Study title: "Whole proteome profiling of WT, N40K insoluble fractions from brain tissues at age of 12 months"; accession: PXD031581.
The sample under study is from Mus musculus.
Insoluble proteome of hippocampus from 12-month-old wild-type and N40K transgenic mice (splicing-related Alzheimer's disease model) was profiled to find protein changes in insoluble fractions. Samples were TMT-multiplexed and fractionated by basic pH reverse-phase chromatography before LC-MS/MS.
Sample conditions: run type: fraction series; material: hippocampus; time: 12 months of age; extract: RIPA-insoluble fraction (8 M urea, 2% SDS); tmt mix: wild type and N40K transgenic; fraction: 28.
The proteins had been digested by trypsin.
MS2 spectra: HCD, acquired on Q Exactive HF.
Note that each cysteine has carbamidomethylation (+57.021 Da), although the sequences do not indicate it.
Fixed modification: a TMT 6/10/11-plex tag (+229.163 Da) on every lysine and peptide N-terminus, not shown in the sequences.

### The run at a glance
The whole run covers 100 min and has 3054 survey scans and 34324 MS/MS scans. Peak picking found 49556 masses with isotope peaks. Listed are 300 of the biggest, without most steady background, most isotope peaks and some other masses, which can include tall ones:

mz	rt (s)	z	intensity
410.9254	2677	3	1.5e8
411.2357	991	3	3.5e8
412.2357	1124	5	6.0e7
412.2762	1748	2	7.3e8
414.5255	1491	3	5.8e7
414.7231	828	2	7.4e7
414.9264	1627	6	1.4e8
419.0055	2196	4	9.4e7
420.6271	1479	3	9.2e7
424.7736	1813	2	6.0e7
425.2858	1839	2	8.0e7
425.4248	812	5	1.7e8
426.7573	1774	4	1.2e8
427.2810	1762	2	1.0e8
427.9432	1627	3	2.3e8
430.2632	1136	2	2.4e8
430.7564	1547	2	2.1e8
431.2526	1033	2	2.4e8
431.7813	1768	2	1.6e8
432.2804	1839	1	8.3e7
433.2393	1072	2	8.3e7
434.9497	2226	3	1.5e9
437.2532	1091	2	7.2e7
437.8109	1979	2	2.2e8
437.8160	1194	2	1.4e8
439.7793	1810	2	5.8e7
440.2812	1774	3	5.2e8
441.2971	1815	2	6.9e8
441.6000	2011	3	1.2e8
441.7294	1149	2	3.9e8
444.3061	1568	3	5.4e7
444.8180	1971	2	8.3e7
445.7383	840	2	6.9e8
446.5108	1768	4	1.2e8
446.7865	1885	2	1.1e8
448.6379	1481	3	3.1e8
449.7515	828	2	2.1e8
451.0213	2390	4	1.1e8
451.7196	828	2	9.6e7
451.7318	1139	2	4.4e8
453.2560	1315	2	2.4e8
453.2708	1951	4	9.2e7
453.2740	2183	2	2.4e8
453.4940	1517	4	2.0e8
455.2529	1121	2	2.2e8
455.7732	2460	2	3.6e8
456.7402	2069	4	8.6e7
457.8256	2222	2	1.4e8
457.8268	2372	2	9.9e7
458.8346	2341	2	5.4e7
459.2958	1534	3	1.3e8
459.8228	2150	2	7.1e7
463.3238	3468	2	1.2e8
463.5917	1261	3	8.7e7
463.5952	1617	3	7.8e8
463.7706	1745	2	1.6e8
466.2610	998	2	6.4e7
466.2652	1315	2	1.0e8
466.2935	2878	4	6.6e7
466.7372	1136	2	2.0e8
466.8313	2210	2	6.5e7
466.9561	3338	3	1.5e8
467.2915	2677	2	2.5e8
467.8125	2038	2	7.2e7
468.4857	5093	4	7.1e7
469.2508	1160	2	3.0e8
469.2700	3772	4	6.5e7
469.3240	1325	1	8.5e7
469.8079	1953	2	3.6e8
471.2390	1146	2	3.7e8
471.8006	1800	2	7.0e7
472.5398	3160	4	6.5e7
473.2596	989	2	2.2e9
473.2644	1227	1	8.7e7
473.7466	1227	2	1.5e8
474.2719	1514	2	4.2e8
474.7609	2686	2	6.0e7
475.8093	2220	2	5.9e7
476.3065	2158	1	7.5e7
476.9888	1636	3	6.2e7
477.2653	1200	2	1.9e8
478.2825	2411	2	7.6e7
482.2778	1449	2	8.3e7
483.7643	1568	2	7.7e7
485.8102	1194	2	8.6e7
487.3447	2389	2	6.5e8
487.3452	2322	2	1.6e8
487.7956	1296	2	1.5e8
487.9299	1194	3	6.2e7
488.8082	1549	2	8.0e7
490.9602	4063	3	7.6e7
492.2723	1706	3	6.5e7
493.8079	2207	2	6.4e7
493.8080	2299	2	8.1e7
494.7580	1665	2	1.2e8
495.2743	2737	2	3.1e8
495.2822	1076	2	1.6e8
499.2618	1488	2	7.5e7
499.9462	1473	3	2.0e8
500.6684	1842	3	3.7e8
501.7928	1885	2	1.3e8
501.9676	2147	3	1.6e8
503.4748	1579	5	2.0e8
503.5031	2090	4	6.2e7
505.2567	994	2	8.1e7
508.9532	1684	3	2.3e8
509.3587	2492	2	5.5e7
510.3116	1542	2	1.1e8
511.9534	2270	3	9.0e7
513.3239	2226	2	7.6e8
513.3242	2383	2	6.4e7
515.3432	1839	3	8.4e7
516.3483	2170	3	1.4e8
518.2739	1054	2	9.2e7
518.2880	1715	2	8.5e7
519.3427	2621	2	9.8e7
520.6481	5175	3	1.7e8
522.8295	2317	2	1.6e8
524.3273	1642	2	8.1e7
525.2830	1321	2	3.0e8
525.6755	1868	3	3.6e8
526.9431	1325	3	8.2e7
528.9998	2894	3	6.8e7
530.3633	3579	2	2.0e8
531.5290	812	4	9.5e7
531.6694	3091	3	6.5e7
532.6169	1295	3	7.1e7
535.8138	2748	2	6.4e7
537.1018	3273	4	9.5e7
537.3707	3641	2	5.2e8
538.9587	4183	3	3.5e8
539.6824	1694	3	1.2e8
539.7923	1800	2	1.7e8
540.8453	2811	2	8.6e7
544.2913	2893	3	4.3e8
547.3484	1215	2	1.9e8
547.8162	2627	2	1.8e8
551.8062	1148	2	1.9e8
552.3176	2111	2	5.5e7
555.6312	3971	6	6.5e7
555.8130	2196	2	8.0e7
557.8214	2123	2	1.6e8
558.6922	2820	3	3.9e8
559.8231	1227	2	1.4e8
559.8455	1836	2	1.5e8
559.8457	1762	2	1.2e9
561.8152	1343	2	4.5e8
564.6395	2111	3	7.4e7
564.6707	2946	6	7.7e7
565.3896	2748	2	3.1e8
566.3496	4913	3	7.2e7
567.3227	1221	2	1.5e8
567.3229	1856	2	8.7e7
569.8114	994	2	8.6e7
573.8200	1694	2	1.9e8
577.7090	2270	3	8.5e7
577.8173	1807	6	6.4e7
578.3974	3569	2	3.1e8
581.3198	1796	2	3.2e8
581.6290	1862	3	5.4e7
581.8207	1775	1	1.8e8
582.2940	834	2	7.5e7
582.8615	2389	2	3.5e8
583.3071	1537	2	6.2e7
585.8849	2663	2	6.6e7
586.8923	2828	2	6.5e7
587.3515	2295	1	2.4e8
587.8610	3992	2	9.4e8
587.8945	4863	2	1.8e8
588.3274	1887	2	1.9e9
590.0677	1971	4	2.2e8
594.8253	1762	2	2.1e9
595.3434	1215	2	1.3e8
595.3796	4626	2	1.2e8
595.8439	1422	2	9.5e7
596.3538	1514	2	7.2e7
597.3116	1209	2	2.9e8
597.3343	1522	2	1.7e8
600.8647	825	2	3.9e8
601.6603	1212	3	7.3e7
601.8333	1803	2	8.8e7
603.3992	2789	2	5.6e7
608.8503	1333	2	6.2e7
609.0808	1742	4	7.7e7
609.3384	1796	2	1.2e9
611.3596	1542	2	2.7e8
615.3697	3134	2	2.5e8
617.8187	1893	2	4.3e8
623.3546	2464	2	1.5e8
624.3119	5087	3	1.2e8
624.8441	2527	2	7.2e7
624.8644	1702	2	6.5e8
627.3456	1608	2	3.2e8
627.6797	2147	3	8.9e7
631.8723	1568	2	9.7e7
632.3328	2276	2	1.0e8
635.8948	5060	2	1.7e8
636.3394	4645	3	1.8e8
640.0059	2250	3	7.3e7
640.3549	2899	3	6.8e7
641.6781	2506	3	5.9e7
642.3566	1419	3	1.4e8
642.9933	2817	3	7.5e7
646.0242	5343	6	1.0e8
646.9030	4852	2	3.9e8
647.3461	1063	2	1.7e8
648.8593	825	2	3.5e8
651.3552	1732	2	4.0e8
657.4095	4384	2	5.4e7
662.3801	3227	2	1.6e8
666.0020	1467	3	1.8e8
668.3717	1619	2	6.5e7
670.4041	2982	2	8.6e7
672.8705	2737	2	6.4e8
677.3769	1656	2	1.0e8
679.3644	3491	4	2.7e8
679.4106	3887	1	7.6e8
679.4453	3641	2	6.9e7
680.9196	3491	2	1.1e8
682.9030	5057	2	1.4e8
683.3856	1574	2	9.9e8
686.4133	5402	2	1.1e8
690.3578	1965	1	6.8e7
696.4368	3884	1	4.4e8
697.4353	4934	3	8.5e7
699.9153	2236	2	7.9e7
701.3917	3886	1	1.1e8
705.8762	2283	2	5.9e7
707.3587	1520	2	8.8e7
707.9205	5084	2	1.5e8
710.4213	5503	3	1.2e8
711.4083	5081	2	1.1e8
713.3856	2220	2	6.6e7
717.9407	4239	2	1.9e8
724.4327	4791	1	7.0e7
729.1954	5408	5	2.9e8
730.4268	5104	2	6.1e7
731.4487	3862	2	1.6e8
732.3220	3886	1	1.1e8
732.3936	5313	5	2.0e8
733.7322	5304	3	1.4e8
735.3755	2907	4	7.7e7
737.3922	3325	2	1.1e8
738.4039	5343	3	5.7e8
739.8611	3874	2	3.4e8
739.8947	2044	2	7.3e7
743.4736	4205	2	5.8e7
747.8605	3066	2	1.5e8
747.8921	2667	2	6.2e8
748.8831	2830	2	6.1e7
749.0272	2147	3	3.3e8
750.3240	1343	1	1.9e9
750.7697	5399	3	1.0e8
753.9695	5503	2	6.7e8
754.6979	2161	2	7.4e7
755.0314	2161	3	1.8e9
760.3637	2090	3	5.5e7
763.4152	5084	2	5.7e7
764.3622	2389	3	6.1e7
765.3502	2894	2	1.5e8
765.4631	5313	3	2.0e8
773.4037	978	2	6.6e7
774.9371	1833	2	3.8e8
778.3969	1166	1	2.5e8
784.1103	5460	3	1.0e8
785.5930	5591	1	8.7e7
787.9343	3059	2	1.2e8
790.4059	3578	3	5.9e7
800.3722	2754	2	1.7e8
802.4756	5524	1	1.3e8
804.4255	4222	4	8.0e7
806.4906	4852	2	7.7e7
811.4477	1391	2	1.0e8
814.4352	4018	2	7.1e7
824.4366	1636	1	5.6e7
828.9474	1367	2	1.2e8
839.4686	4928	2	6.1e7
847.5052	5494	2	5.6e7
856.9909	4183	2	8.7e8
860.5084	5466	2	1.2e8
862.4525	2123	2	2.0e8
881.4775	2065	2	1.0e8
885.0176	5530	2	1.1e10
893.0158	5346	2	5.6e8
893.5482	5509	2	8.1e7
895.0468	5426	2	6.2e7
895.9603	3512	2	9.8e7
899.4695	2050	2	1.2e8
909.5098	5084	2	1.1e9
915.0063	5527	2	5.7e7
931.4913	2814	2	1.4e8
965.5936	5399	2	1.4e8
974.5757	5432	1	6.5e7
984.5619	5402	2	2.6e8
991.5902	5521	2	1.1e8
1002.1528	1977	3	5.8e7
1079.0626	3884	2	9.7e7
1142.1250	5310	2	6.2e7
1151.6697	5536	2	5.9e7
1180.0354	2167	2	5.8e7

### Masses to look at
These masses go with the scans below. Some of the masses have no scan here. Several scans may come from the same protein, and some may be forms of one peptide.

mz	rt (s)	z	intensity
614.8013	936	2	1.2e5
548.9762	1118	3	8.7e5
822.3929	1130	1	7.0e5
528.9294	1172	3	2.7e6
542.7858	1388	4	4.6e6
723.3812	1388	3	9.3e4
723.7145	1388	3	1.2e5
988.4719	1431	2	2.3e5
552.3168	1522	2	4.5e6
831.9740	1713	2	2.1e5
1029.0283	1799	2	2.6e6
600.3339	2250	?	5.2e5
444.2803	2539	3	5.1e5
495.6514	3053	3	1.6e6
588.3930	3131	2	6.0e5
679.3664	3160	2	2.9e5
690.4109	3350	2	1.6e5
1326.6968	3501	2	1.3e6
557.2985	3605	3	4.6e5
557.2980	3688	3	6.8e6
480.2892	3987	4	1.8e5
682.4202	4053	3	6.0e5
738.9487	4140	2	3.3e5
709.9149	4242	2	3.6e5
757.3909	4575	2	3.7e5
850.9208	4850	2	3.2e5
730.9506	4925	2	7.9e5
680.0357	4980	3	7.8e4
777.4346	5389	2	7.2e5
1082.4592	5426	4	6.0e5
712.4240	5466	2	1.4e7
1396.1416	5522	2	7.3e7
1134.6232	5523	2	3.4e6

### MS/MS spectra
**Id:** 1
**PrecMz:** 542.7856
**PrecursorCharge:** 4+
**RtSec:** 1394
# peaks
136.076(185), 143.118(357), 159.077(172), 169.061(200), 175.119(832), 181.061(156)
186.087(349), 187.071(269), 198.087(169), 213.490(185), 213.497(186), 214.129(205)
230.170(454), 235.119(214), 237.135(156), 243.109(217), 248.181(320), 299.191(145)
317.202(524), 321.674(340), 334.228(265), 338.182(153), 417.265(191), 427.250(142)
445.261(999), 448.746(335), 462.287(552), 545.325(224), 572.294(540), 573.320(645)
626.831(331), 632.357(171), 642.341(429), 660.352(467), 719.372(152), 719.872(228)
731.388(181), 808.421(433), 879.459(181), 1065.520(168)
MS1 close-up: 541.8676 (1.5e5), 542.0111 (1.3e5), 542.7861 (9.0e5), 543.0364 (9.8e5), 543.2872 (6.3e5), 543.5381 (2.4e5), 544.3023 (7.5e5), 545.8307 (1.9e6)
Leading candidate: SQQSAGQGLGEAPRPHYR, 0.99
Source protein: Breakpoint cluster region protein (Bcr, Q6PAJ1)
Fragment assignments:
imm(Y)	136.08
internal SA	159.08
internal GE-H2O	169.06
y1	175.12
internal GQ	186.09
internal GE	187.07
tag ion	230.17
internal PH	235.12
internal GQG	243.11
b1	317.20
y2	338.18
a2	417.27
b2-H2O	427.25
b2	445.26
y7++	448.75
a3	545.33
y4	572.29
b3	573.32
y11++	626.83
a4	632.36
b4-H2O	642.34
b4	660.35
y13++	719.37
y13++ M+1	719.87
b5	731.39
y6-NH3	808.42
y7-NH3	879.46
y9-NH3	1065.52

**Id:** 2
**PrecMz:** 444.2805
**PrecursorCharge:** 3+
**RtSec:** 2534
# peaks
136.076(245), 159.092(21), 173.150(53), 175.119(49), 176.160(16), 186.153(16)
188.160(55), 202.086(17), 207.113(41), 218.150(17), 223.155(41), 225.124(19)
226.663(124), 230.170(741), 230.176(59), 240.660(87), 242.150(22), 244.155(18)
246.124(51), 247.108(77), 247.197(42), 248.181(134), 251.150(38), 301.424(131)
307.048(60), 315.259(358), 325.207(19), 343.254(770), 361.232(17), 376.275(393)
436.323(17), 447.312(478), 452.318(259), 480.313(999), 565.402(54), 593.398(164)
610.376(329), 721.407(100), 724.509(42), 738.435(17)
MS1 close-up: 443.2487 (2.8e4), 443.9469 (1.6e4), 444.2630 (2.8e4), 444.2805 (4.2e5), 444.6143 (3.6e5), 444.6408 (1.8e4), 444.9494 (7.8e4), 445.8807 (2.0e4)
Leading candidate: IHLQYAK, 0.99
Source protein: WD repeat-containing protein 19 (Wdr19, Q3UGF1)
Fragment assignments:
imm(Y)	136.08
internal HL-CO	223.16
tag ion	230.17
b2++	240.66
internal LQ	242.15
internal HL	251.15
a1	315.26
b1	343.25
b4++	361.23
y1	376.28
y2	447.31
a2	452.32
b2	480.31
a3	565.40
b3	593.40
y3	610.38
y4-NH3	721.41
y4	738.44

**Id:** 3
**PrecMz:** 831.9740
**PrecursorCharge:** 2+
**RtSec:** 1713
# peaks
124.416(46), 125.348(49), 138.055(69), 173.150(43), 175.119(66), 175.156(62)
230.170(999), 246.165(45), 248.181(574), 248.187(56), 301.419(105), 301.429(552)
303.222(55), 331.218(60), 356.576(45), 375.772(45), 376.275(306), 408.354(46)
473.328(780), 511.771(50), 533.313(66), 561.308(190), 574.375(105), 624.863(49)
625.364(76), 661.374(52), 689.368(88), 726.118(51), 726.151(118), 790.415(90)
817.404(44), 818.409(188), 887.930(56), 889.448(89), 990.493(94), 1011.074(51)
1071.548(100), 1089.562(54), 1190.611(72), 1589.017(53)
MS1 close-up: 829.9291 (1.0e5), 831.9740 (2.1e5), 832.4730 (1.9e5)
Leading candidate: TTEQEATVTPK, 0.99
Source protein: Protein Shroom4 (Shroom4, Q1W617)
Fragment assignments:
tag ion	230.17
a1	303.22
b1	331.22
y1	376.28
y2	473.33
a3	533.31
b3	561.31
y3	574.38
a4	661.37
b4	689.37
a5	790.42
b5	818.41
b6	889.45
b7	990.49
b8-H2O	1071.55
b8	1089.56
b9	1190.61

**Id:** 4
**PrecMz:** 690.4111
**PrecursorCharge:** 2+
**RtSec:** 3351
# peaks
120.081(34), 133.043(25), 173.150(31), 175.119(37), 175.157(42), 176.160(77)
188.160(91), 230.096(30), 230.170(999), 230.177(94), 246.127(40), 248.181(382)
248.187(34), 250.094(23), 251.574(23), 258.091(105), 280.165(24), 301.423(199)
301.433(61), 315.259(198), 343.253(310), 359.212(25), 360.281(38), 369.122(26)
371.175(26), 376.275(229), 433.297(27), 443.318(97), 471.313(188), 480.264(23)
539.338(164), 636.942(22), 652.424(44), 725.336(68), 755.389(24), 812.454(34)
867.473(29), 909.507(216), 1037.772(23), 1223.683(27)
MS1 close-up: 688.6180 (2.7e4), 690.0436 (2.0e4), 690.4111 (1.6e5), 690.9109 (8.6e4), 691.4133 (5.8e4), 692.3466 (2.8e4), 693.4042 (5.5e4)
Leading candidate: LQPCLYK, 0.95
Source protein: Ribosomal RNA-processing protein 8 (Rrp8, Q9DB85)
Fragment assignments:
imm(C(cam))	133.04
tag ion	230.17
a1	315.26
b1	343.25
internal PCL	371.18
y1	376.28
a2	443.32
b2	471.31
y2	539.34
y3	652.42
y4	812.45
y5	909.51

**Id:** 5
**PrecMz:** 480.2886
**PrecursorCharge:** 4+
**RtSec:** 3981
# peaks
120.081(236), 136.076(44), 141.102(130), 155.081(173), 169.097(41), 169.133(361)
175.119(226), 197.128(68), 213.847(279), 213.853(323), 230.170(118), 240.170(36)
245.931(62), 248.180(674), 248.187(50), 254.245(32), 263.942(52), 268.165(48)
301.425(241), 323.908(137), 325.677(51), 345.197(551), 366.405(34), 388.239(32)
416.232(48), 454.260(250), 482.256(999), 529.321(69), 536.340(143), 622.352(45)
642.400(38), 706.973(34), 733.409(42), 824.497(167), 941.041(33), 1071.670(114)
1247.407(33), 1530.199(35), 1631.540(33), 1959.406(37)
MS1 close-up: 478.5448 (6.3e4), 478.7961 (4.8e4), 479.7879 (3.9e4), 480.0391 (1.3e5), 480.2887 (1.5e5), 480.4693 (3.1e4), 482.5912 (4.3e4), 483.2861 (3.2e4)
Leading candidate: unidentified

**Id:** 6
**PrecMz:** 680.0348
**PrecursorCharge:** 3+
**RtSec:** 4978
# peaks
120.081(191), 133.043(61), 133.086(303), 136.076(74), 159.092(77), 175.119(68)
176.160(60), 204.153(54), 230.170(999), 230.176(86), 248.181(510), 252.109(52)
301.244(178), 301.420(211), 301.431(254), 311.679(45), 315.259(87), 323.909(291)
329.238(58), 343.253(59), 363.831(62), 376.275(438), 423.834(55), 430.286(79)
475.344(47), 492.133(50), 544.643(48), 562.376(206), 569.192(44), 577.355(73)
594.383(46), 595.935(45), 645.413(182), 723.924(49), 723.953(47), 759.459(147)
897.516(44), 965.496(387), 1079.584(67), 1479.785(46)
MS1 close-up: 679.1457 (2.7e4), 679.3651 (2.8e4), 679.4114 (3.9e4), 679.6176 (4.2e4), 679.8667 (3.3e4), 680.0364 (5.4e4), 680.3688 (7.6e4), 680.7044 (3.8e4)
Leading candidate: ISFCLDIHNM(+15.99)SVK, 0.99
Source protein: 26S proteasome non-ATPase regulatory subunit 3 (Psmd3, P14685)
Fragment assignments:
imm(F)	120.08
imm(C(cam))	133.04
tag ion	230.17
a1	315.26
b1	343.25
y1	376.28
b2	430.29
y2	475.34
y3	562.38
b3	577.36
y4-CH4SO	645.41
y5-CH4SO	759.46
b6	965.50

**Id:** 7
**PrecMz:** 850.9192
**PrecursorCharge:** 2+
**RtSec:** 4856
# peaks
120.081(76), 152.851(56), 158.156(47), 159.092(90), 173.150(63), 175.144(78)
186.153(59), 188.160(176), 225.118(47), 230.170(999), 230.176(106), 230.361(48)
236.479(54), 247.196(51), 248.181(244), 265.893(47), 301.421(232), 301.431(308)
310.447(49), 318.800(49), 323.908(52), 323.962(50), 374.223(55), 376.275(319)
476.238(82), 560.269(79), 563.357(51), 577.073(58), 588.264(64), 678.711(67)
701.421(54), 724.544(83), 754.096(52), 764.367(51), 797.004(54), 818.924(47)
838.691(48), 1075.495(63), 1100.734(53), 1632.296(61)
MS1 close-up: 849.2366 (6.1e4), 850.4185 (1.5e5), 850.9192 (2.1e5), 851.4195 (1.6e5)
Leading candidate: unassigned

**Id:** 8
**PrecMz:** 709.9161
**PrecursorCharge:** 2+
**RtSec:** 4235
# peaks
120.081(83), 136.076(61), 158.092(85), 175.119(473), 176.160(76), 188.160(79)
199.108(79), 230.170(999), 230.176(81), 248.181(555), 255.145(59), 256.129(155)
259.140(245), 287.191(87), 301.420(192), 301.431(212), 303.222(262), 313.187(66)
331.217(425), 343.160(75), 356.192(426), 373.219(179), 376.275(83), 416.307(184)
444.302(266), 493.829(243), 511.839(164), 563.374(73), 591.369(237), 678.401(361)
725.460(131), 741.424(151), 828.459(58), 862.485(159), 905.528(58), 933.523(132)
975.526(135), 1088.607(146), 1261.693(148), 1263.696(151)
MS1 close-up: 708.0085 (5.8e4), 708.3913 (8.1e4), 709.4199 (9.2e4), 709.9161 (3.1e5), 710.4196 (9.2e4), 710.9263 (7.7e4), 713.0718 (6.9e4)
Leading candidate: TLFSPSALPTR, 0.99
Source protein: Cationic amino acid transporter 2 (Slc7a2, P18581)
Fragment assignments:
imm(F)	120.08
y1-NH3	158.09
y1	175.12
internal PT	199.11
tag ion	230.17
internal PSA	256.13
y2-NH3	259.14
a1	303.22
b1	331.22
internal SPSA	343.16
y3-NH3	356.19
y3	373.22
a2	416.31
b2	444.30
a3	563.37
b3	591.37
b4	678.40
y7	741.42
y8	828.46
b6	862.49
a7	905.53
b7	933.52
y9	975.53
y10	1088.61

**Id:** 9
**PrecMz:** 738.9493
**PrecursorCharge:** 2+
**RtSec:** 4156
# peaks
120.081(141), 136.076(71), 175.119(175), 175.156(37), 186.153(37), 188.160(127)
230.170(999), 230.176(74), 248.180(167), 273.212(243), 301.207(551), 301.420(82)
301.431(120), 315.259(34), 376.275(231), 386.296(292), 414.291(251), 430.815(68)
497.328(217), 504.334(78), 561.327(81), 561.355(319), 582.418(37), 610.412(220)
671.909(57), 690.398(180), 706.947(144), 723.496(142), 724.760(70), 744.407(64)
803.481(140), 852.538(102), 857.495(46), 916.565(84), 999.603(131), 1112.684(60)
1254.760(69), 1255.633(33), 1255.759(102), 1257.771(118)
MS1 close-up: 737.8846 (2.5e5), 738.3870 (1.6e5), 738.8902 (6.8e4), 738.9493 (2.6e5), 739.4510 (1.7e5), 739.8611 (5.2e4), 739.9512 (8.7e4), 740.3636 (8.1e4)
Leading candidate: AIM(+15.99)LLEGQK, 0.99
Source protein: Epimerase family protein SDR39U1 (Sdr39u1, Q5M8N4)
Fragment assignments:
tag ion	230.17
a1	273.21
b1	301.21
y1	376.28
a2	386.30
b2	414.29
b3-CH4SO	497.33
y2	504.33
b3	561.33
y3	561.36
b4-CH4SO	610.41
y4	690.40
prec-CH4SO++	706.95
b5-CH4SO	723.50
y5	803.48
b6-CH4SO	852.54
y6	916.57
y7-CH4SO	999.60
y8-CH4SO	1112.68

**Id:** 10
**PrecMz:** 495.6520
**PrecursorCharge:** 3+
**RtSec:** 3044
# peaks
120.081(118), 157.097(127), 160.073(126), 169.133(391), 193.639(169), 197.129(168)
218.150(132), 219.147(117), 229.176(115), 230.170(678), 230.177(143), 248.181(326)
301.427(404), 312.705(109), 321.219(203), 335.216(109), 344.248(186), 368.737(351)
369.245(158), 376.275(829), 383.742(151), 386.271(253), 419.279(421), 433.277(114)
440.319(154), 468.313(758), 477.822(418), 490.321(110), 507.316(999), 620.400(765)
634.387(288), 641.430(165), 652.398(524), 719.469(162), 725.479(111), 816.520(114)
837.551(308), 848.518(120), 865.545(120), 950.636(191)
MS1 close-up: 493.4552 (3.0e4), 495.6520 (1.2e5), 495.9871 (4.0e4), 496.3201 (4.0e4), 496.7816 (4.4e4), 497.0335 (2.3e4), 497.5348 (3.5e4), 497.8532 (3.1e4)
Leading candidate: RVPSPVLMK, 0.99
Source protein: RRP12-like protein (Rrp12, Q6P5B0)
Fragment assignments:
internal VP-CO	169.13
b1++	193.64
internal VP	197.13
tag ion	230.17
b4++	335.22
y1	376.28
b5++	383.74
b1	386.27
b6++	433.28
b2-NH3	468.31
y2	507.32
y3	620.40
b4-NH3	652.40
y4	719.47
y5	816.52
a6	837.55
b6-NH3	848.52
b6	865.55

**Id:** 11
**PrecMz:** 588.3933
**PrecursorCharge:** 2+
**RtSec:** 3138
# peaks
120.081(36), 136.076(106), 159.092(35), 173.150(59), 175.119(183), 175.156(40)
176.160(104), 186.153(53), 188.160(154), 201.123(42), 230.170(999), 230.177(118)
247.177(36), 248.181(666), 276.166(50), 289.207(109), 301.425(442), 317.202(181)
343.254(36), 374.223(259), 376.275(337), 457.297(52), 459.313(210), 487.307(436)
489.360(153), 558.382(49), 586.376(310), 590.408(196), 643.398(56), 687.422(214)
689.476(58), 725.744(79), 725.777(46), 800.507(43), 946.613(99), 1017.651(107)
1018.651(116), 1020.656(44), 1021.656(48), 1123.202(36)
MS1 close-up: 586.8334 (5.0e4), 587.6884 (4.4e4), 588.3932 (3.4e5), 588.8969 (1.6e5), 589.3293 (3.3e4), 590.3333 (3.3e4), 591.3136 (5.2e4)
Leading candidate: SGLVTLK, 0.99
Source protein: Rho GTPase-activating protein 20 (Arhgap20, Q6IFT4)
Fragment assignments:
tag ion	230.17
a1	289.21
b1	317.20
b2	374.22
y1	376.28
a3	459.31
b3	487.31
y2	489.36
a4	558.38
b4	586.38
y3	590.41
b5	687.42
y4	689.48
b6	800.51

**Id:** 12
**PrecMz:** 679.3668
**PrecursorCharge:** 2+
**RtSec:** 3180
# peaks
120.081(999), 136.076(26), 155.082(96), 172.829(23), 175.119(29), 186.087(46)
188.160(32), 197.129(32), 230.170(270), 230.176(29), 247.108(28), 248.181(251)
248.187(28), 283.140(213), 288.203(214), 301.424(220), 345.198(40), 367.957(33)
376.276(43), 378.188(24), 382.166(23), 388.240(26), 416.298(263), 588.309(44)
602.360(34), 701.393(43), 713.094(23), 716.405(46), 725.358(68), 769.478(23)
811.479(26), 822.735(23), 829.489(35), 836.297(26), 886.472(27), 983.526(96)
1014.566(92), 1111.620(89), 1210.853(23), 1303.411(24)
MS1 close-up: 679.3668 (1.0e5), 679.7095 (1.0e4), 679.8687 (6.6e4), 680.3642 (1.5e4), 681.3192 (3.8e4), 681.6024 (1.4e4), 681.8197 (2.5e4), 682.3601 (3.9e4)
Leading candidate: no confident match

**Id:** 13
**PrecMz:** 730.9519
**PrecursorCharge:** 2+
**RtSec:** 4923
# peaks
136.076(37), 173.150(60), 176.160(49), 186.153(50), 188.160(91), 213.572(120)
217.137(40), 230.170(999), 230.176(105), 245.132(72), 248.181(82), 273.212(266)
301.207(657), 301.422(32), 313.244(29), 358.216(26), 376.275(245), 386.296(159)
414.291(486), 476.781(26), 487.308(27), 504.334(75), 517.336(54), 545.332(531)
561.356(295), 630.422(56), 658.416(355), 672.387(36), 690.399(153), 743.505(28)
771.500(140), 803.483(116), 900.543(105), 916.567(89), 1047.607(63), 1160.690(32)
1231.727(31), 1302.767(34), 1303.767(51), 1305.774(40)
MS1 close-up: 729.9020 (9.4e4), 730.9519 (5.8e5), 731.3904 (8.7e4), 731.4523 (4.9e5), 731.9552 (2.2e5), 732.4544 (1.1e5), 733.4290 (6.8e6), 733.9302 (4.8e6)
Relative to scan 9, this peptide measures about 15.99 Da lighter. The peaks in common include scan 9's b1, b2, y1, y2, y3, y4, y5 and y6. Shifted by that mass: scan 9's b3 to 545.33.
Leading candidate: AIMLLEGQK, 0.99
Source protein: Epimerase family protein SDR39U1 (Sdr39u1, Q5M8N4)
Fragment assignments:
internal IM-CO	217.14
tag ion	230.17
internal IM	245.13
a1	273.21
b1	301.21
internal IML	358.22
y1	376.28
a2	386.30
b2	414.29
y2-NH3	487.31
y2	504.33
a3	517.34
b3	545.33
y3	561.36
a4	630.42
b4	658.42
y4-H2O	672.39
y4	690.40
a5	743.51
b5	771.50
y5	803.48
b6	900.54
y6	916.57
y7	1047.61
y8	1160.69

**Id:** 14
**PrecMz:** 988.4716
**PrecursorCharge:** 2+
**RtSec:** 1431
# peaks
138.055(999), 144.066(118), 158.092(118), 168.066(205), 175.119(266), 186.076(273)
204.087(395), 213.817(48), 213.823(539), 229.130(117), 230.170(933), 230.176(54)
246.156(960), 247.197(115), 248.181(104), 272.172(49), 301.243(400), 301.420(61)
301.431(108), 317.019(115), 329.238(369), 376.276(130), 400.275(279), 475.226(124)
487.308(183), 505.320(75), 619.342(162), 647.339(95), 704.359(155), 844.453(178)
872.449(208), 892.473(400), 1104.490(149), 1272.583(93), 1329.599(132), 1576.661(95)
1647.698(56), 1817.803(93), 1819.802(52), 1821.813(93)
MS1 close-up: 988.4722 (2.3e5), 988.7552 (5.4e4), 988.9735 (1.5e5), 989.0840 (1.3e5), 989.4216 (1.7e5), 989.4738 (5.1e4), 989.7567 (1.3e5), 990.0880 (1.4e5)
Leading candidate: VASCGPAPTSGSAENDAR, 0.99
Source protein: Rap guanine nucleotide exchange factor 5 (Rapgef5, Q8C0Q9)
Fragment assignments:
y1-NH3	158.09
y1	175.12
y2-NH3	229.13
tag ion	230.17
y2	246.16
a1	301.24
b1	329.24
b2	400.28
y4	475.23
b3	487.31
a4	619.34
b4	647.34
b5	704.36
a7	844.45
b7	872.45
y11	1104.49
y13	1272.58
y14	1329.60
y16	1576.66
y17	1647.70

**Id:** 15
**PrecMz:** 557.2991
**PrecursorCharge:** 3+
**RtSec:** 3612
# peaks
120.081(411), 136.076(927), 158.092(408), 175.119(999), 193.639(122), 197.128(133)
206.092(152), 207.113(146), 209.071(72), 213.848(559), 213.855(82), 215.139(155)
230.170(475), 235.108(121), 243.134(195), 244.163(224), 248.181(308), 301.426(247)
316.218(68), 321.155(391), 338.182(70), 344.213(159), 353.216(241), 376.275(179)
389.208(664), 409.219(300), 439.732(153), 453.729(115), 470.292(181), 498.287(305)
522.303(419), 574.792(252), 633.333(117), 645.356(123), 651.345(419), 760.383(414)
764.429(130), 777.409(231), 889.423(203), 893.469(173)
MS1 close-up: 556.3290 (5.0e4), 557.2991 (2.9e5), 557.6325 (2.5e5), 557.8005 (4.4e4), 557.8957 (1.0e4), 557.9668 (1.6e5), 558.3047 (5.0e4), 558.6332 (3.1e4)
Leading candidate: REFDEIELAYR, 0.99
Source protein: Glutamate receptor ionotropic, NMDA 2B (Grin2b, Q01097)
Fragment assignments:
imm(F)	120.08
imm(Y)	136.08
y1-NH3	158.09
y1	175.12
b1++	193.64
internal AY-CO	207.11
internal EI-CO	215.14
tag ion	230.17
internal AY	235.11
internal EI	243.13
y2-NH3	321.16
y2	338.18
b4++	389.21
y3	409.22
b5++	453.73
b2-NH3	498.29
y4	522.30
b7++	574.79
y5-H2O	633.33
b3-NH3	645.36
y5	651.35
b4-NH3	760.38
y6	764.43
b4	777.41
b5-NH3	889.42
y7	893.47

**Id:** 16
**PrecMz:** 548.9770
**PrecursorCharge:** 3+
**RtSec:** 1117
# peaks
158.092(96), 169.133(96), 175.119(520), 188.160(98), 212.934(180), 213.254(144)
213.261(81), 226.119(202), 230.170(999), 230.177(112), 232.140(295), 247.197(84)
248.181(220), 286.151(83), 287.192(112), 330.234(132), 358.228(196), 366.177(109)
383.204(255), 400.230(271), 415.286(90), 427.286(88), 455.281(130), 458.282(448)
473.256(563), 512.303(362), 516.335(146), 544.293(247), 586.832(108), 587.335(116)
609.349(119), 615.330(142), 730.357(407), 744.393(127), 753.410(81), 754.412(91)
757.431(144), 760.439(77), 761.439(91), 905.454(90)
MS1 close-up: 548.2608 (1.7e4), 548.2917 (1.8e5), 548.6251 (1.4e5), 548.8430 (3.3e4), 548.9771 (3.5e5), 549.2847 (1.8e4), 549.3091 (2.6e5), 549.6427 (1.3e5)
Leading candidate: QDAADTGKPQR, 0.99
Source protein: Sodium leak channel NALCN (Nalcn, Q8BXR5)
Fragment assignments:
y1-NH3	158.09
y1	175.12
internal PQ	226.12
tag ion	230.17
y2-NH3	286.15
a1	330.23
b1	358.23
y3-NH3	383.20
y3	400.23
internal GK	415.29
y6++	458.28
b2	473.26
internal TGK	516.34
b3	544.29
y9++	586.83
a4	587.34
b4	615.33
b5	730.36

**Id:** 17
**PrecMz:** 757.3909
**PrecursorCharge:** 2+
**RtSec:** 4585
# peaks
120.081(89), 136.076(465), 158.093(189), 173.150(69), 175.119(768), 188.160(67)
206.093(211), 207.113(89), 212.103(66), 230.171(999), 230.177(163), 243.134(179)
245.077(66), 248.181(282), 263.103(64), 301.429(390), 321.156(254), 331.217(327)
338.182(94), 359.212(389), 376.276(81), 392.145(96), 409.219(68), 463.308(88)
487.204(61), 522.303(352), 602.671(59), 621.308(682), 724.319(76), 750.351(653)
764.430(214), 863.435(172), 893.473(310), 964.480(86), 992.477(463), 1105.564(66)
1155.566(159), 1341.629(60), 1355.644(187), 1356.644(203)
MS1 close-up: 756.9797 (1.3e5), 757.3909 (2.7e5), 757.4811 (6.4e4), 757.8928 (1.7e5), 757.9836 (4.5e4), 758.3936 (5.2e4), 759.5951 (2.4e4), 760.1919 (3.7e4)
Relative to scan 15, this peptide measures about 156.11 Da lighter. Shared peaks include that scan's y1, y2, y3, y4, y6 and y7. Moved by the same mass: scan 15's b4 to 621.31 (b3 here).
Leading candidate: EFDEIELAYR, 0.99
Source protein: Glutamate receptor ionotropic, NMDA 2B (Grin2b, Q01097)
Fragment assignments:
imm(F)	120.08
imm(Y)	136.08
y1-NH3	158.09
y1	175.12
tag ion	230.17
internal EI	243.13
internal DE	245.08
internal FD	263.10
y2-NH3	321.16
a1	331.22
y2	338.18
b1	359.21
internal FDE	392.15
y3	409.22
internal DEIE	487.20
y4	522.30
b3	621.31
b4	750.35
y6	764.43
b5	863.44
y7	893.47
a6	964.48
b6	992.48
b7	1105.56
y9	1155.57

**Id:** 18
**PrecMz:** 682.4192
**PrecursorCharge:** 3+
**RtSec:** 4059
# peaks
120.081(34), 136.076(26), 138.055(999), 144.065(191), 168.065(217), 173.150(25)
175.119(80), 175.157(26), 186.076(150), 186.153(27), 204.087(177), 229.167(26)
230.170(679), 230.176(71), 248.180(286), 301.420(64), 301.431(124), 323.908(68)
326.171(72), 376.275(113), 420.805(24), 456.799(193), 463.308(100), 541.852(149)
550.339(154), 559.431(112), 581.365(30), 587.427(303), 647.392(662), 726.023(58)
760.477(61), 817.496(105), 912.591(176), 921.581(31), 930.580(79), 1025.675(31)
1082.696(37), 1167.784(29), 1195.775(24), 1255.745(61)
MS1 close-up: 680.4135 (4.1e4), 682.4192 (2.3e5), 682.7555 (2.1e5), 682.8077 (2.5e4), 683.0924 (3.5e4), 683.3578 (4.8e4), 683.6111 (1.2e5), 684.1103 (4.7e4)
Leading candidate: KPLDIGLPSSK and O-linked sugar of composition HexNAc1 (+203.079 Da), position not fixed by the fragments, 0.90
Source protein: Glutamate receptor ionotropic, NMDA 2B (Grin2b, Q01097)
Fragment assignments:
ox HexNAc fragment	138.06
ox HexNAc fragment	144.07
ox HexNAc-2H2O	168.07
ox HexNAc-H2O	186.08
ox HexNAc	204.09
tag ion	230.17
internal PLD	326.17
y1	376.28
b4++	456.80
y2	463.31
b6++	541.85
y3	550.34
a1	559.43
b1	587.43
y4	647.39
y5	760.48
y6	817.50
b4	912.59
Y0++	921.58
y7	930.58
b5	1025.68
b6	1082.70
a7	1167.78
b7	1195.78
y10	1255.75

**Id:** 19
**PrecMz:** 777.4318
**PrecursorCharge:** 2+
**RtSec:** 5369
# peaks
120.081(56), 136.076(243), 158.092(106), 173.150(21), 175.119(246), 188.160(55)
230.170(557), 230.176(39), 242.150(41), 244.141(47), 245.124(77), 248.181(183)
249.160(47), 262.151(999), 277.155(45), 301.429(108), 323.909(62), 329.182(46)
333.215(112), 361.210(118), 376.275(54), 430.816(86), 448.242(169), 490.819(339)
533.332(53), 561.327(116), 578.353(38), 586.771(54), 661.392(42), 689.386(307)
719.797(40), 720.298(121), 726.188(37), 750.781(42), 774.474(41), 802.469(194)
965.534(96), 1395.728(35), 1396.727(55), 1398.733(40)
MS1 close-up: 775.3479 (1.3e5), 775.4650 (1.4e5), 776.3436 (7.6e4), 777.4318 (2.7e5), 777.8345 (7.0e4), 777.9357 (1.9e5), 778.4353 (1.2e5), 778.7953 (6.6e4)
Leading candidate: MSLQLYLVDSR, 0.99
Source protein: 5'-AMP-activated protein kinase catalytic subunit alpha-2 (Prkaa2, Q8BRK8)
Fragment assignments:
imm(Y)	136.08
y1-NH3	158.09
y1	175.12
tag ion	230.17
internal LQ	242.15
y2-H2O	244.14
y2-NH3	245.12
internal LY-CO	249.16
y2	262.15
internal LY	277.16
internal SLQ	329.18
a1	333.22
b1	361.21
b2	448.24
a3	533.33
b3	561.33
a4	661.39
b4	689.39
a5	774.47
b5	802.47
b6	965.53

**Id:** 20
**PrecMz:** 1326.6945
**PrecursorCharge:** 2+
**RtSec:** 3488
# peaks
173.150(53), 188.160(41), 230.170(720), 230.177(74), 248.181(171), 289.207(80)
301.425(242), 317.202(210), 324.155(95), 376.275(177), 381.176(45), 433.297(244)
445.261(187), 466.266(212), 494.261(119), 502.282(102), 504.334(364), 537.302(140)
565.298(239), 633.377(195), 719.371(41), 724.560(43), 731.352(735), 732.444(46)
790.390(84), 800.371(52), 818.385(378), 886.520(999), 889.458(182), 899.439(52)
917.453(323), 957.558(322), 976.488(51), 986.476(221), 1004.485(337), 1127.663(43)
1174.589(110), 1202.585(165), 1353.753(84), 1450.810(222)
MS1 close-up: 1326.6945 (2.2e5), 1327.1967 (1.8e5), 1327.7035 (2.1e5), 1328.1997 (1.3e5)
Leading candidate: SQGGGDSVSPTPPEGLAPGVEAGK, 0.99
Source protein: Active breakpoint cluster region-related protein (Abr, Q5SSL4)
Fragment assignments:
tag ion	230.17
a1	289.21
b1	317.20
internal PPE	324.16
y1	376.28
internal PPEG	381.18
y2	433.30
b2	445.26
internal PPEGL	494.26
b3	502.28
y3	504.33
internal PPEGLA	565.30
y4	633.38
b6	731.35
y5	732.44
a7	790.39
b7-H2O	800.37
b7	818.39
y7	886.52
a8	889.46
b8-H2O	899.44
b8	917.45
y8	957.56
a9	976.49
b9-H2O	986.48
b9	1004.49
y10	1127.66
a11	1174.59
b11	1202.59
y12	1353.75
y13	1450.81

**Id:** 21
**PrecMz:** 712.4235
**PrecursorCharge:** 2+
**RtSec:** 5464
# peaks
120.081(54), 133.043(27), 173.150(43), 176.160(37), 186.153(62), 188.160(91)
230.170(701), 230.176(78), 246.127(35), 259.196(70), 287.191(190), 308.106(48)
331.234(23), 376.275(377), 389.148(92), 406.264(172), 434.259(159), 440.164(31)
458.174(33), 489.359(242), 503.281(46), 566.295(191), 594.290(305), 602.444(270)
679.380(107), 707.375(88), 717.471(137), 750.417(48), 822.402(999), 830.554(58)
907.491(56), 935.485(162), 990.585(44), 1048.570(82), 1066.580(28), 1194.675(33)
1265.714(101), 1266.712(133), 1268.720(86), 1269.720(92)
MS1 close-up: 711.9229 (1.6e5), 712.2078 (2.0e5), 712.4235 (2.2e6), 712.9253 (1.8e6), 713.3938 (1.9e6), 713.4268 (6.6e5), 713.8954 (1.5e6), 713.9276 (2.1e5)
Leading candidate: GFCIDILK, 0.99
Source protein: Glutamate receptor ionotropic, NMDA 2B (Grin2b, Q01097) (or a close relative)
Fragment assignments:
imm(F)	120.08
imm(C(cam))	133.04
tag ion	230.17
a1	259.20
b1	287.19
internal FC	308.11
y1	376.28
internal CID	389.15
a2	406.26
b2	434.26
y2	489.36
a3	566.30
b3	594.29
y3	602.44
a4	679.38
b4	707.38
y4	717.47
b5	822.40
y5	830.55
a6	907.49
b6	935.49
y6	990.59
b7	1048.57

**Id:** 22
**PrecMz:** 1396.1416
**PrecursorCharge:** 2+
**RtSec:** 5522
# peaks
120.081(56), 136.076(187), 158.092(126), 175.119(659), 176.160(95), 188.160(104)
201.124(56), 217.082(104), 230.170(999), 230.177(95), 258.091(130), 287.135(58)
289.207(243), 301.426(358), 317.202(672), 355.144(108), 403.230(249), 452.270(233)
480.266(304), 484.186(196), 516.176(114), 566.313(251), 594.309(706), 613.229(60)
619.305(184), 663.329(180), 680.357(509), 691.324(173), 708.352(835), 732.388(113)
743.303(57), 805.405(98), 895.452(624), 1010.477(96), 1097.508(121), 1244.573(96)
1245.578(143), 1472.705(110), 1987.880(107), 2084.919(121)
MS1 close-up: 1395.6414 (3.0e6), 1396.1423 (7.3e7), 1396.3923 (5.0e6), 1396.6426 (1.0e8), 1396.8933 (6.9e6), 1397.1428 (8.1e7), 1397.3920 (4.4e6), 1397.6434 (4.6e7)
Leading candidate: SYNNPPCEENLFSDYISEVER, 0.99
Source protein: Glutamate receptor ionotropic, NMDA 2B (Grin2b, Q01097)
Fragment assignments:
imm(F)	120.08
imm(Y)	136.08
y1-NH3	158.09
y1	175.12
internal IS	201.12
internal SE	217.08
tag ion	230.17
internal PC	258.09
y2-NH3	287.14
a1	289.21
b1	317.20
internal PPC	355.14
y3	403.23
a2	452.27
b2	480.27
internal PPCE	484.19
internal PCEE	516.18
a3	566.31
b3	594.31
internal PPCEE	613.23
y5	619.31
a4	680.36
b4-NH3	691.32
b4	708.35
y6	732.39
internal PCEENL	743.30
b5	805.41
y7	895.45
y8	1010.48
y9	1097.51
y10	1244.57
y10 M+1	1245.58

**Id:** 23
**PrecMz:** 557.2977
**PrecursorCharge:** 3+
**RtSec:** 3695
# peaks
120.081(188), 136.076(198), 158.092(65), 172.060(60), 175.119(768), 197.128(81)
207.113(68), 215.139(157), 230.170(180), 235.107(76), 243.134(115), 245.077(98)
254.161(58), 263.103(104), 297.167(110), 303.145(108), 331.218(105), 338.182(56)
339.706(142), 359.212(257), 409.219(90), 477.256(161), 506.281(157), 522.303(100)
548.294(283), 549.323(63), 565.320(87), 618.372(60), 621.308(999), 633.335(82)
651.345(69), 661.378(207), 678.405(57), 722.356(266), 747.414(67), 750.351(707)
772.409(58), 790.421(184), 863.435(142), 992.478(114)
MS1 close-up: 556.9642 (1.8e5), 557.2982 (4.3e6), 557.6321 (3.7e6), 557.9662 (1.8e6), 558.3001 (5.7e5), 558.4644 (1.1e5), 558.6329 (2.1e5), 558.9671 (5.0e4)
Compared with scan 17, the neutral mass is about 156.10 Da heavier. Recurring here: scan 17's b1, b3, b4, b5, b6 and y1. Shifted by that mass: scan 17's y3 to 565.32 (y4 here), y4 to 678.41 (y5 here).
Leading candidate: EFDEIELAYRR, 0.99
Source protein: Glutamate receptor ionotropic, NMDA 2B (Grin2b, Q01097)
Fragment assignments:
imm(F)	120.08
imm(Y)	136.08
y1-NH3	158.09
y1	175.12
internal AY-CO	207.11
internal EI-CO	215.14
tag ion	230.17
internal AY	235.11
internal EI	243.13
internal DE	245.08
internal FD	263.10
y2	331.22
y5++	339.71
b1	359.21
y3-NH3	477.26
b2	506.28
y4-NH3	548.29
y4	565.32
b3	621.31
y5-NH3	661.38
y5	678.41
a4	722.36
b4	750.35
y6-NH3	790.42
b5	863.44
b6	992.48

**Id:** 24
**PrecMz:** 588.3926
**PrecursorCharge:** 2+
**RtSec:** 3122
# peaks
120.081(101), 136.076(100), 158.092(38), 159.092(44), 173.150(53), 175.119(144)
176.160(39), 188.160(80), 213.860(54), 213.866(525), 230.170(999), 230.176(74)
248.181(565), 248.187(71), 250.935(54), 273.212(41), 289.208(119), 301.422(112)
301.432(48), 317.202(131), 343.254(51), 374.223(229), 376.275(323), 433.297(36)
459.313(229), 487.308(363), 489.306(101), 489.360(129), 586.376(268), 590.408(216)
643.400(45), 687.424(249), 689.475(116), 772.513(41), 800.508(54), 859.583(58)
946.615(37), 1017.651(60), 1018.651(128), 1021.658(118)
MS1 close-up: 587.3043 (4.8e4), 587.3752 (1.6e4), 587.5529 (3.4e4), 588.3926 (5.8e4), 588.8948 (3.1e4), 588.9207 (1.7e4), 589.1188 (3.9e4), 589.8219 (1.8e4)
The same precursor as scan 11 and at about the same time. The peaks in common include scan 11's b3, b4, b5, b6, y1, y2, y3 and y4.
Leading candidate: SGLVTLK, 0.99
Source protein: Rho GTPase-activating protein 20 (Arhgap20, Q6IFT4)
Fragment assignments:
tag ion	230.17
a1	289.21
b1	317.20
b2	374.22
y1	376.28
a3	459.31
b3	487.31
y2	489.36
b4	586.38
y3	590.41
b5	687.42
y4	689.48
a6	772.51
b6	800.51
y6	859.58

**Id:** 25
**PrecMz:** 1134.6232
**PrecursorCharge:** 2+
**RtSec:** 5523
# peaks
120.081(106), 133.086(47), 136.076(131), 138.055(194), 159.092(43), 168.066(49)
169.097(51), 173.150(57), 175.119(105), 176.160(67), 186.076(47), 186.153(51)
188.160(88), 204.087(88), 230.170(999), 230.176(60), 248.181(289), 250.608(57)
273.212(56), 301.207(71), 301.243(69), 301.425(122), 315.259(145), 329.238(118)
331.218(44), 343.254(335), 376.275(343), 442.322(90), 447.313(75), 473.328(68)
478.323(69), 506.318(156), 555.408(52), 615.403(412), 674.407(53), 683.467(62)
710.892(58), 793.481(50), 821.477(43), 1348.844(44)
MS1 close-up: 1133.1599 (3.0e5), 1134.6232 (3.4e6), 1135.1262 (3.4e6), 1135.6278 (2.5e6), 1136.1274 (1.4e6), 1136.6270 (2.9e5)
Leading candidate: LYPAFM(+15.99)EGIALSDPAAK, 0.90
Source protein: Active breakpoint cluster region-related protein (Abr, Q5SSL4)
Fragment assignments:
imm(F)	120.08
imm(Y)	136.08
tag ion	230.17
a1	315.26
b1	343.25
y1	376.28
y2	447.31
a2	478.32
b2	506.32
y4	615.40
b4	674.41
a5	793.48
b5	821.48

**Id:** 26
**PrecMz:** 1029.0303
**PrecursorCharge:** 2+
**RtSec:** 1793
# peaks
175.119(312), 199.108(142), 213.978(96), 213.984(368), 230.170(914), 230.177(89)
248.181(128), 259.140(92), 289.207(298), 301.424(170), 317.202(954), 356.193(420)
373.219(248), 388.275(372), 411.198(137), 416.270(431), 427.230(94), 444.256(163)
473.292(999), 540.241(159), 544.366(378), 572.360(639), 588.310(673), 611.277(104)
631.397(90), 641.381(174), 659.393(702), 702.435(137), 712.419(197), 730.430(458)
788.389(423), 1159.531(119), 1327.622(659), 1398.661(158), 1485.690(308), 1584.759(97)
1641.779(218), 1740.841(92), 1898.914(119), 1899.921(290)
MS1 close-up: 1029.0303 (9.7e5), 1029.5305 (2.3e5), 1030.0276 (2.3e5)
Leading candidate: SVGVSAPAGGQEAEGSAPTR, 0.99
Source protein: Megakaryocyte-associated tyrosine-protein kinase (Matk, P41242)
Fragment assignments:
y1	175.12
internal PT	199.11
tag ion	230.17
y2-NH3	259.14
a1	289.21
b1	317.20
y3-NH3	356.19
y3	373.22
a2	388.28
internal PAGGQ	411.20
b2	416.27
y4-NH3	427.23
y4	444.26
b3	473.29
internal PAGGQE	540.24
a4	544.37
b4	572.36
y6	588.31
a5	631.40
b5-H2O	641.38
b5	659.39
a6	702.44
b6-H2O	712.42
b6	730.43
y8	788.39
y12	1159.53
y14	1327.62
y15	1398.66
y16	1485.69
y17	1584.76
y18	1641.78
y19	1740.84

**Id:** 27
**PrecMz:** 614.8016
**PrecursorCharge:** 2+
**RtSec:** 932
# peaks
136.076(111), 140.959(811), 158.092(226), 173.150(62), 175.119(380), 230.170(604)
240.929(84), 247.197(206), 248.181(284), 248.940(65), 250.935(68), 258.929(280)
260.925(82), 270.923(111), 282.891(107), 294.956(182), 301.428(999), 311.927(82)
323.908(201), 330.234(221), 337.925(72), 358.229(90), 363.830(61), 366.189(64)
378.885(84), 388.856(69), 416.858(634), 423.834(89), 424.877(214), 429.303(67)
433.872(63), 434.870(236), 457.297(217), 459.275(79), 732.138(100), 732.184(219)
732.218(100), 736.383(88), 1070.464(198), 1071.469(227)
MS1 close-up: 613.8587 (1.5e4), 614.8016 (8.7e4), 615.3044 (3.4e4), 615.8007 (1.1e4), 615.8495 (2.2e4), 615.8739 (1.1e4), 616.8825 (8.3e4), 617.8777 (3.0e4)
Leading candidate: QTYNSCAR, 0.90
Source protein: F-box/WD repeat-containing protein 1A (Btrc, Q3ULA2)
Fragment assignments:
imm(Y)	136.08
y1-NH3	158.09
y1	175.12
tag ion	230.17
a1	330.23
b1	358.23
b2	459.28
b4	736.38

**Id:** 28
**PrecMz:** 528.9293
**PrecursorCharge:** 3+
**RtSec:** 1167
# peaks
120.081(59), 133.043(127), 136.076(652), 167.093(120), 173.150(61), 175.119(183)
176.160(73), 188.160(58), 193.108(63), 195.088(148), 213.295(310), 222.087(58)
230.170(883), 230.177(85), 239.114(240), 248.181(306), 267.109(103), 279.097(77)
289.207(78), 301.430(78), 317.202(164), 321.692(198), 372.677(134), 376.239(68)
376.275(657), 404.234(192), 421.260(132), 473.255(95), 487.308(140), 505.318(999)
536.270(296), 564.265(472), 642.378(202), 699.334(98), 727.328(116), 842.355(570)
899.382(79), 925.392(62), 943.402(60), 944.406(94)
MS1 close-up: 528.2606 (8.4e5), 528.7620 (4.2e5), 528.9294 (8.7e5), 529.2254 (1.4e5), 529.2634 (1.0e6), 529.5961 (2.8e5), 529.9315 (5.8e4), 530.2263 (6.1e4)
Leading candidate: SSCYN(+0.98)THEK, 0.99
Source protein: Glutamate receptor ionotropic, NMDA 2B (Grin2b, Q01097)
Fragment assignments:
imm(C(cam))	133.04
imm(Y)	136.08
tag ion	230.17
internal TH	239.11
internal HE	267.11
internal YN(+0.98)	279.10
a1	289.21
b1	317.20
y3++	321.69
a2	376.24
y1	376.28
b2	404.23
y2-H2O	487.31
y2	505.32
a3	536.27
b3	564.27
y3	642.38
a4	699.33
b4	727.33
b5	842.36
b6-H2O	925.39
b6	943.40

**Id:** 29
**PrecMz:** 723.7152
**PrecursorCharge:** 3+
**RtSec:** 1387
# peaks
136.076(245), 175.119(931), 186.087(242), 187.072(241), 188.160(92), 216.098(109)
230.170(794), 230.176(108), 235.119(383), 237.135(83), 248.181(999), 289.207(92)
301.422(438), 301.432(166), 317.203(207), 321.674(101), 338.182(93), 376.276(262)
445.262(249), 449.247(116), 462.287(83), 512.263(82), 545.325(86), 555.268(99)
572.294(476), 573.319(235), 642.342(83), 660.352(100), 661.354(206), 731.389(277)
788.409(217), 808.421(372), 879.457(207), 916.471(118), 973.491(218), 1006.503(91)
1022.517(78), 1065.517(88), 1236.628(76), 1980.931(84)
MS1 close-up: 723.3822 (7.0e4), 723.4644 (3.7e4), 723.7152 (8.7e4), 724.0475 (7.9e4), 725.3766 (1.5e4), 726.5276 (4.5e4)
Leading candidate: SQQSAGQGLGEAPRPHYR via the M+1 peak, 0.99
Source protein: Breakpoint cluster region protein (Bcr, Q6PAJ1)
Fragment assignments:
imm(Y)	136.08
y1	175.12
internal GQ	186.09
internal GE	187.07
internal QS	216.10
tag ion	230.17
internal PH	235.12
a1	289.21
b1	317.20
y2	338.18
b2	445.26
a3	545.33
y4-NH3	555.27
y4	572.29
b3	573.32
b4-H2O	642.34
b4	660.35
b4 M+1	661.35
b5	731.39
b6	788.41
y6-NH3	808.42
y7-NH3	879.46
b7	916.47
b8	973.49
y9-NH3	1065.52

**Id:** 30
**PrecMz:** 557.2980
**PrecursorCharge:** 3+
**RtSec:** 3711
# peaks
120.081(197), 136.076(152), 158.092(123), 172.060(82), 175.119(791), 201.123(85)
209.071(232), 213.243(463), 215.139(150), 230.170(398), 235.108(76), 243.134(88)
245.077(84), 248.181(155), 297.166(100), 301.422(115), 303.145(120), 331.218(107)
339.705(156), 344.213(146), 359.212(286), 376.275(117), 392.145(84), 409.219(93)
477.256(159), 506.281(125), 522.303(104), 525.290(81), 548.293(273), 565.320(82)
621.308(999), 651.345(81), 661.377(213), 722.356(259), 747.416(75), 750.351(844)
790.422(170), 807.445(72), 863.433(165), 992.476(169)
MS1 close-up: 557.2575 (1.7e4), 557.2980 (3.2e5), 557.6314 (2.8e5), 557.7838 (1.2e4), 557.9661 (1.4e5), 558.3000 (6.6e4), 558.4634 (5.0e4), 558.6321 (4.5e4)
Same precursor as scan 23 and at about the same time. Shared peaks include that scan's b3, b4, b5, b6, y1, y2, y4 and y5++.
Leading candidate: EFDEIELAYRR, 0.99
Source protein: Glutamate receptor ionotropic, NMDA 2B (Grin2b, Q01097)
Fragment assignments:
imm(F)	120.08
imm(Y)	136.08
y1-NH3	158.09
y1	175.12
internal EI-CO	215.14
tag ion	230.17
internal AY	235.11
internal EI	243.13
internal DE	245.08
y2	331.22
y5++	339.71
b1	359.21
internal FDE	392.15
y3-NH3	477.26
b2	506.28
y8++	525.29
y4-NH3	548.29
y4	565.32
b3	621.31
y5-NH3	661.38
a4	722.36
b4	750.35
y6-NH3	790.42
y6	807.45
b5	863.43
b6	992.48

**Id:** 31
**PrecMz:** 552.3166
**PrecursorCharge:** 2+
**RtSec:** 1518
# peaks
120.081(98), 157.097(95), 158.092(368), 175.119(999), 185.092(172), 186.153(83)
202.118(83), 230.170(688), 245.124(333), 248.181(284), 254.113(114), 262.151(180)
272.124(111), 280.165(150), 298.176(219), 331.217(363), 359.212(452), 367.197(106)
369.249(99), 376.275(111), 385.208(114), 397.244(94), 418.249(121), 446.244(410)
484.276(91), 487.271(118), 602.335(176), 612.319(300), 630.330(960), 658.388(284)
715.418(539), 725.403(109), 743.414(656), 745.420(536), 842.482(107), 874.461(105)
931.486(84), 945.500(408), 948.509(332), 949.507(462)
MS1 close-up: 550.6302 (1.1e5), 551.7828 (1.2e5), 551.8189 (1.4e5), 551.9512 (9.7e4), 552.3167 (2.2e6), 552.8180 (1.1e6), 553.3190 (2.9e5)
Leading candidate: ESPSLVSR, 0.99
Source protein: Ataxin-2-like protein (Atxn2l, Q7TQH0)
Fragment assignments:
internal SP-CO	157.10
y1-NH3	158.09
y1	175.12
internal SP	185.09
tag ion	230.17
y2-NH3	245.12
internal SPS-H2O	254.11
y2	262.15
internal SPS	272.12
internal PSL-H2O	280.17
internal PSL	298.18
a1	331.22
b1	359.21
internal SPSL	385.21
internal PSLV	397.24
a2	418.25
b2	446.24
internal PSLVS	484.28
a4	602.34
b4-H2O	612.32
b4	630.33
y6	658.39
a5	715.42
b5-H2O	725.40
b5	743.41
y7	745.42
b6	842.48

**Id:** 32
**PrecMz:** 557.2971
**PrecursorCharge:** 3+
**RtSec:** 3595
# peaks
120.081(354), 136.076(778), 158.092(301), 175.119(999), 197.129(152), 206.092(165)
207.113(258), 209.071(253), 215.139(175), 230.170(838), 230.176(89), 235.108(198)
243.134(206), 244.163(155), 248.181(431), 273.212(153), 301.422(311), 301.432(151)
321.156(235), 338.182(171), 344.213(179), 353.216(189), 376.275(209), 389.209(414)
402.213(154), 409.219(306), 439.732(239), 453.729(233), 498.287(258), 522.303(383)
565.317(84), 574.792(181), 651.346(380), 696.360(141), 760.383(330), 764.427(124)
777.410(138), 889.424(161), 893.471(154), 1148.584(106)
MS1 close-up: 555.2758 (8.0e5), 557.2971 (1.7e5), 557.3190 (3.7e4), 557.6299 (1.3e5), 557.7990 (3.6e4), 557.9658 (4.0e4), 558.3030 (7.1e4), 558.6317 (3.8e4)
Same precursor as scan 15 and at about the same time. The peaks in common include scan 15's b7++, y1, y2, y3, y4, y5, y6 and y7.
Leading candidate: REFDEIELAYR, 0.99
Source protein: Glutamate receptor ionotropic, NMDA 2B (Grin2b, Q01097)
Fragment assignments:
imm(F)	120.08
imm(Y)	136.08
y1-NH3	158.09
y1	175.12
internal AY-CO	207.11
internal EI-CO	215.14
tag ion	230.17
internal AY	235.11
internal EI	243.13
y2-NH3	321.16
y2	338.18
b4++	389.21
y3	409.22
b5++	453.73
b2-NH3	498.29
y4	522.30
b7++	574.79
y5	651.35
b4-NH3	760.38
y6	764.43
b4	777.41
b5-NH3	889.42
y7	893.47
b7	1148.58

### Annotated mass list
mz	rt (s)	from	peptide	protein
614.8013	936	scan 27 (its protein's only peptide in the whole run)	QTYNSCAR	Btrc (rests on one peptide)
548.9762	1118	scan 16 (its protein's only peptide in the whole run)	QDAADTGKPQR	Nalcn (rests on one peptide)
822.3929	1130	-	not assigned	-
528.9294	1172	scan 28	SSCYN(+0.98)THEK	Grin2b
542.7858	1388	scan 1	SQQSAGQGLGEAPRPHYR	Bcr
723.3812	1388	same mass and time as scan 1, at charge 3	SQQSAGQGLGEAPRPHYR	Bcr
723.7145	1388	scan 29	SQQSAGQGLGEAPRPHYR via the M+1 peak	Bcr
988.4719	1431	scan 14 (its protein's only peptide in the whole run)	VASCGPAPTSGSAENDAR	Rapgef5 (rests on one peptide)
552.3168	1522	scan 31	ESPSLVSR	Atxn2l
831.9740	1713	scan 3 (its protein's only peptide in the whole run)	TTEQEATVTPK	Shroom4 (rests on one peptide)
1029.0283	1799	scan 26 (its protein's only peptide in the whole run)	SVGVSAPAGGQEAEGSAPTR	Matk (rests on one peptide)
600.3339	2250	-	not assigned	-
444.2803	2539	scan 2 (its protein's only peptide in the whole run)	IHLQYAK	Wdr19 (rests on one peptide)
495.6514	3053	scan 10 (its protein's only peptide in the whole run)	RVPSPVLMK	Rrp12 (rests on one peptide)
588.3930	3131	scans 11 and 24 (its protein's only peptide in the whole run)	SGLVTLK	Arhgap20 (rests on one peptide)
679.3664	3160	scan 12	not assigned	-
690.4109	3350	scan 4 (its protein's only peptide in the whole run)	LQPCLYK	Rrp8 (rests on one peptide)
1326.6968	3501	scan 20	SQGGGDSVSPTPPEGLAPGVEAGK	Abr
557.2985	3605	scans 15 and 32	REFDEIELAYR	Grin2b
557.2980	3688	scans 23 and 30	EFDEIELAYRR	Grin2b
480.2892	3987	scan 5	not assigned	-
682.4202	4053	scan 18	KPLDIGLPSSK plus O-linked sugar of composition HexNAc1 (+203.079 Da), site not determined	Grin2b
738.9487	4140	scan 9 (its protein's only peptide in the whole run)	AIM(+15.99)LLEGQK	Sdr39u1 (rests on one peptide)
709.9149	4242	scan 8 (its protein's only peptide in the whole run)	TLFSPSALPTR	Slc7a2 (rests on one peptide)
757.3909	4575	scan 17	EFDEIELAYR	Grin2b
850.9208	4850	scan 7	not assigned	-
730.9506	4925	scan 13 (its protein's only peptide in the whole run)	AIMLLEGQK	Sdr39u1 (rests on one peptide)
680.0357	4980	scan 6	ISFCLDIHNM(+15.99)SVK	Psmd3
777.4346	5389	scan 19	MSLQLYLVDSR	Prkaa2
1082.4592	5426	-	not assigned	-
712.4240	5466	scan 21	GFCIDILK	Grin2b (or a close relative)
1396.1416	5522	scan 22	SYNNPPCEENLFSDYISEVER	Grin2b
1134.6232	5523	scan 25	LYPAFM(+15.99)EGIALSDPAAK	Abr

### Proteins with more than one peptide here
- Scans 15, 17, 18, 21, 22, 23, 28, 30 and 32: 7 peptides of Glutamate receptor ionotropic, NMDA 2B (Grin2b, Q01097). These scans cover residues 319-327, 459-466, 948-968, 1021-1031 and 1100-1111 of its 1482 residues. 1 of the peptides could also come from a close relative.
- Scans 20 and 25: 2 peptides of Active breakpoint cluster region-related protein (Abr, Q5SSL4). These scans cover residues 64-87 and 737-753 of its 859 residues.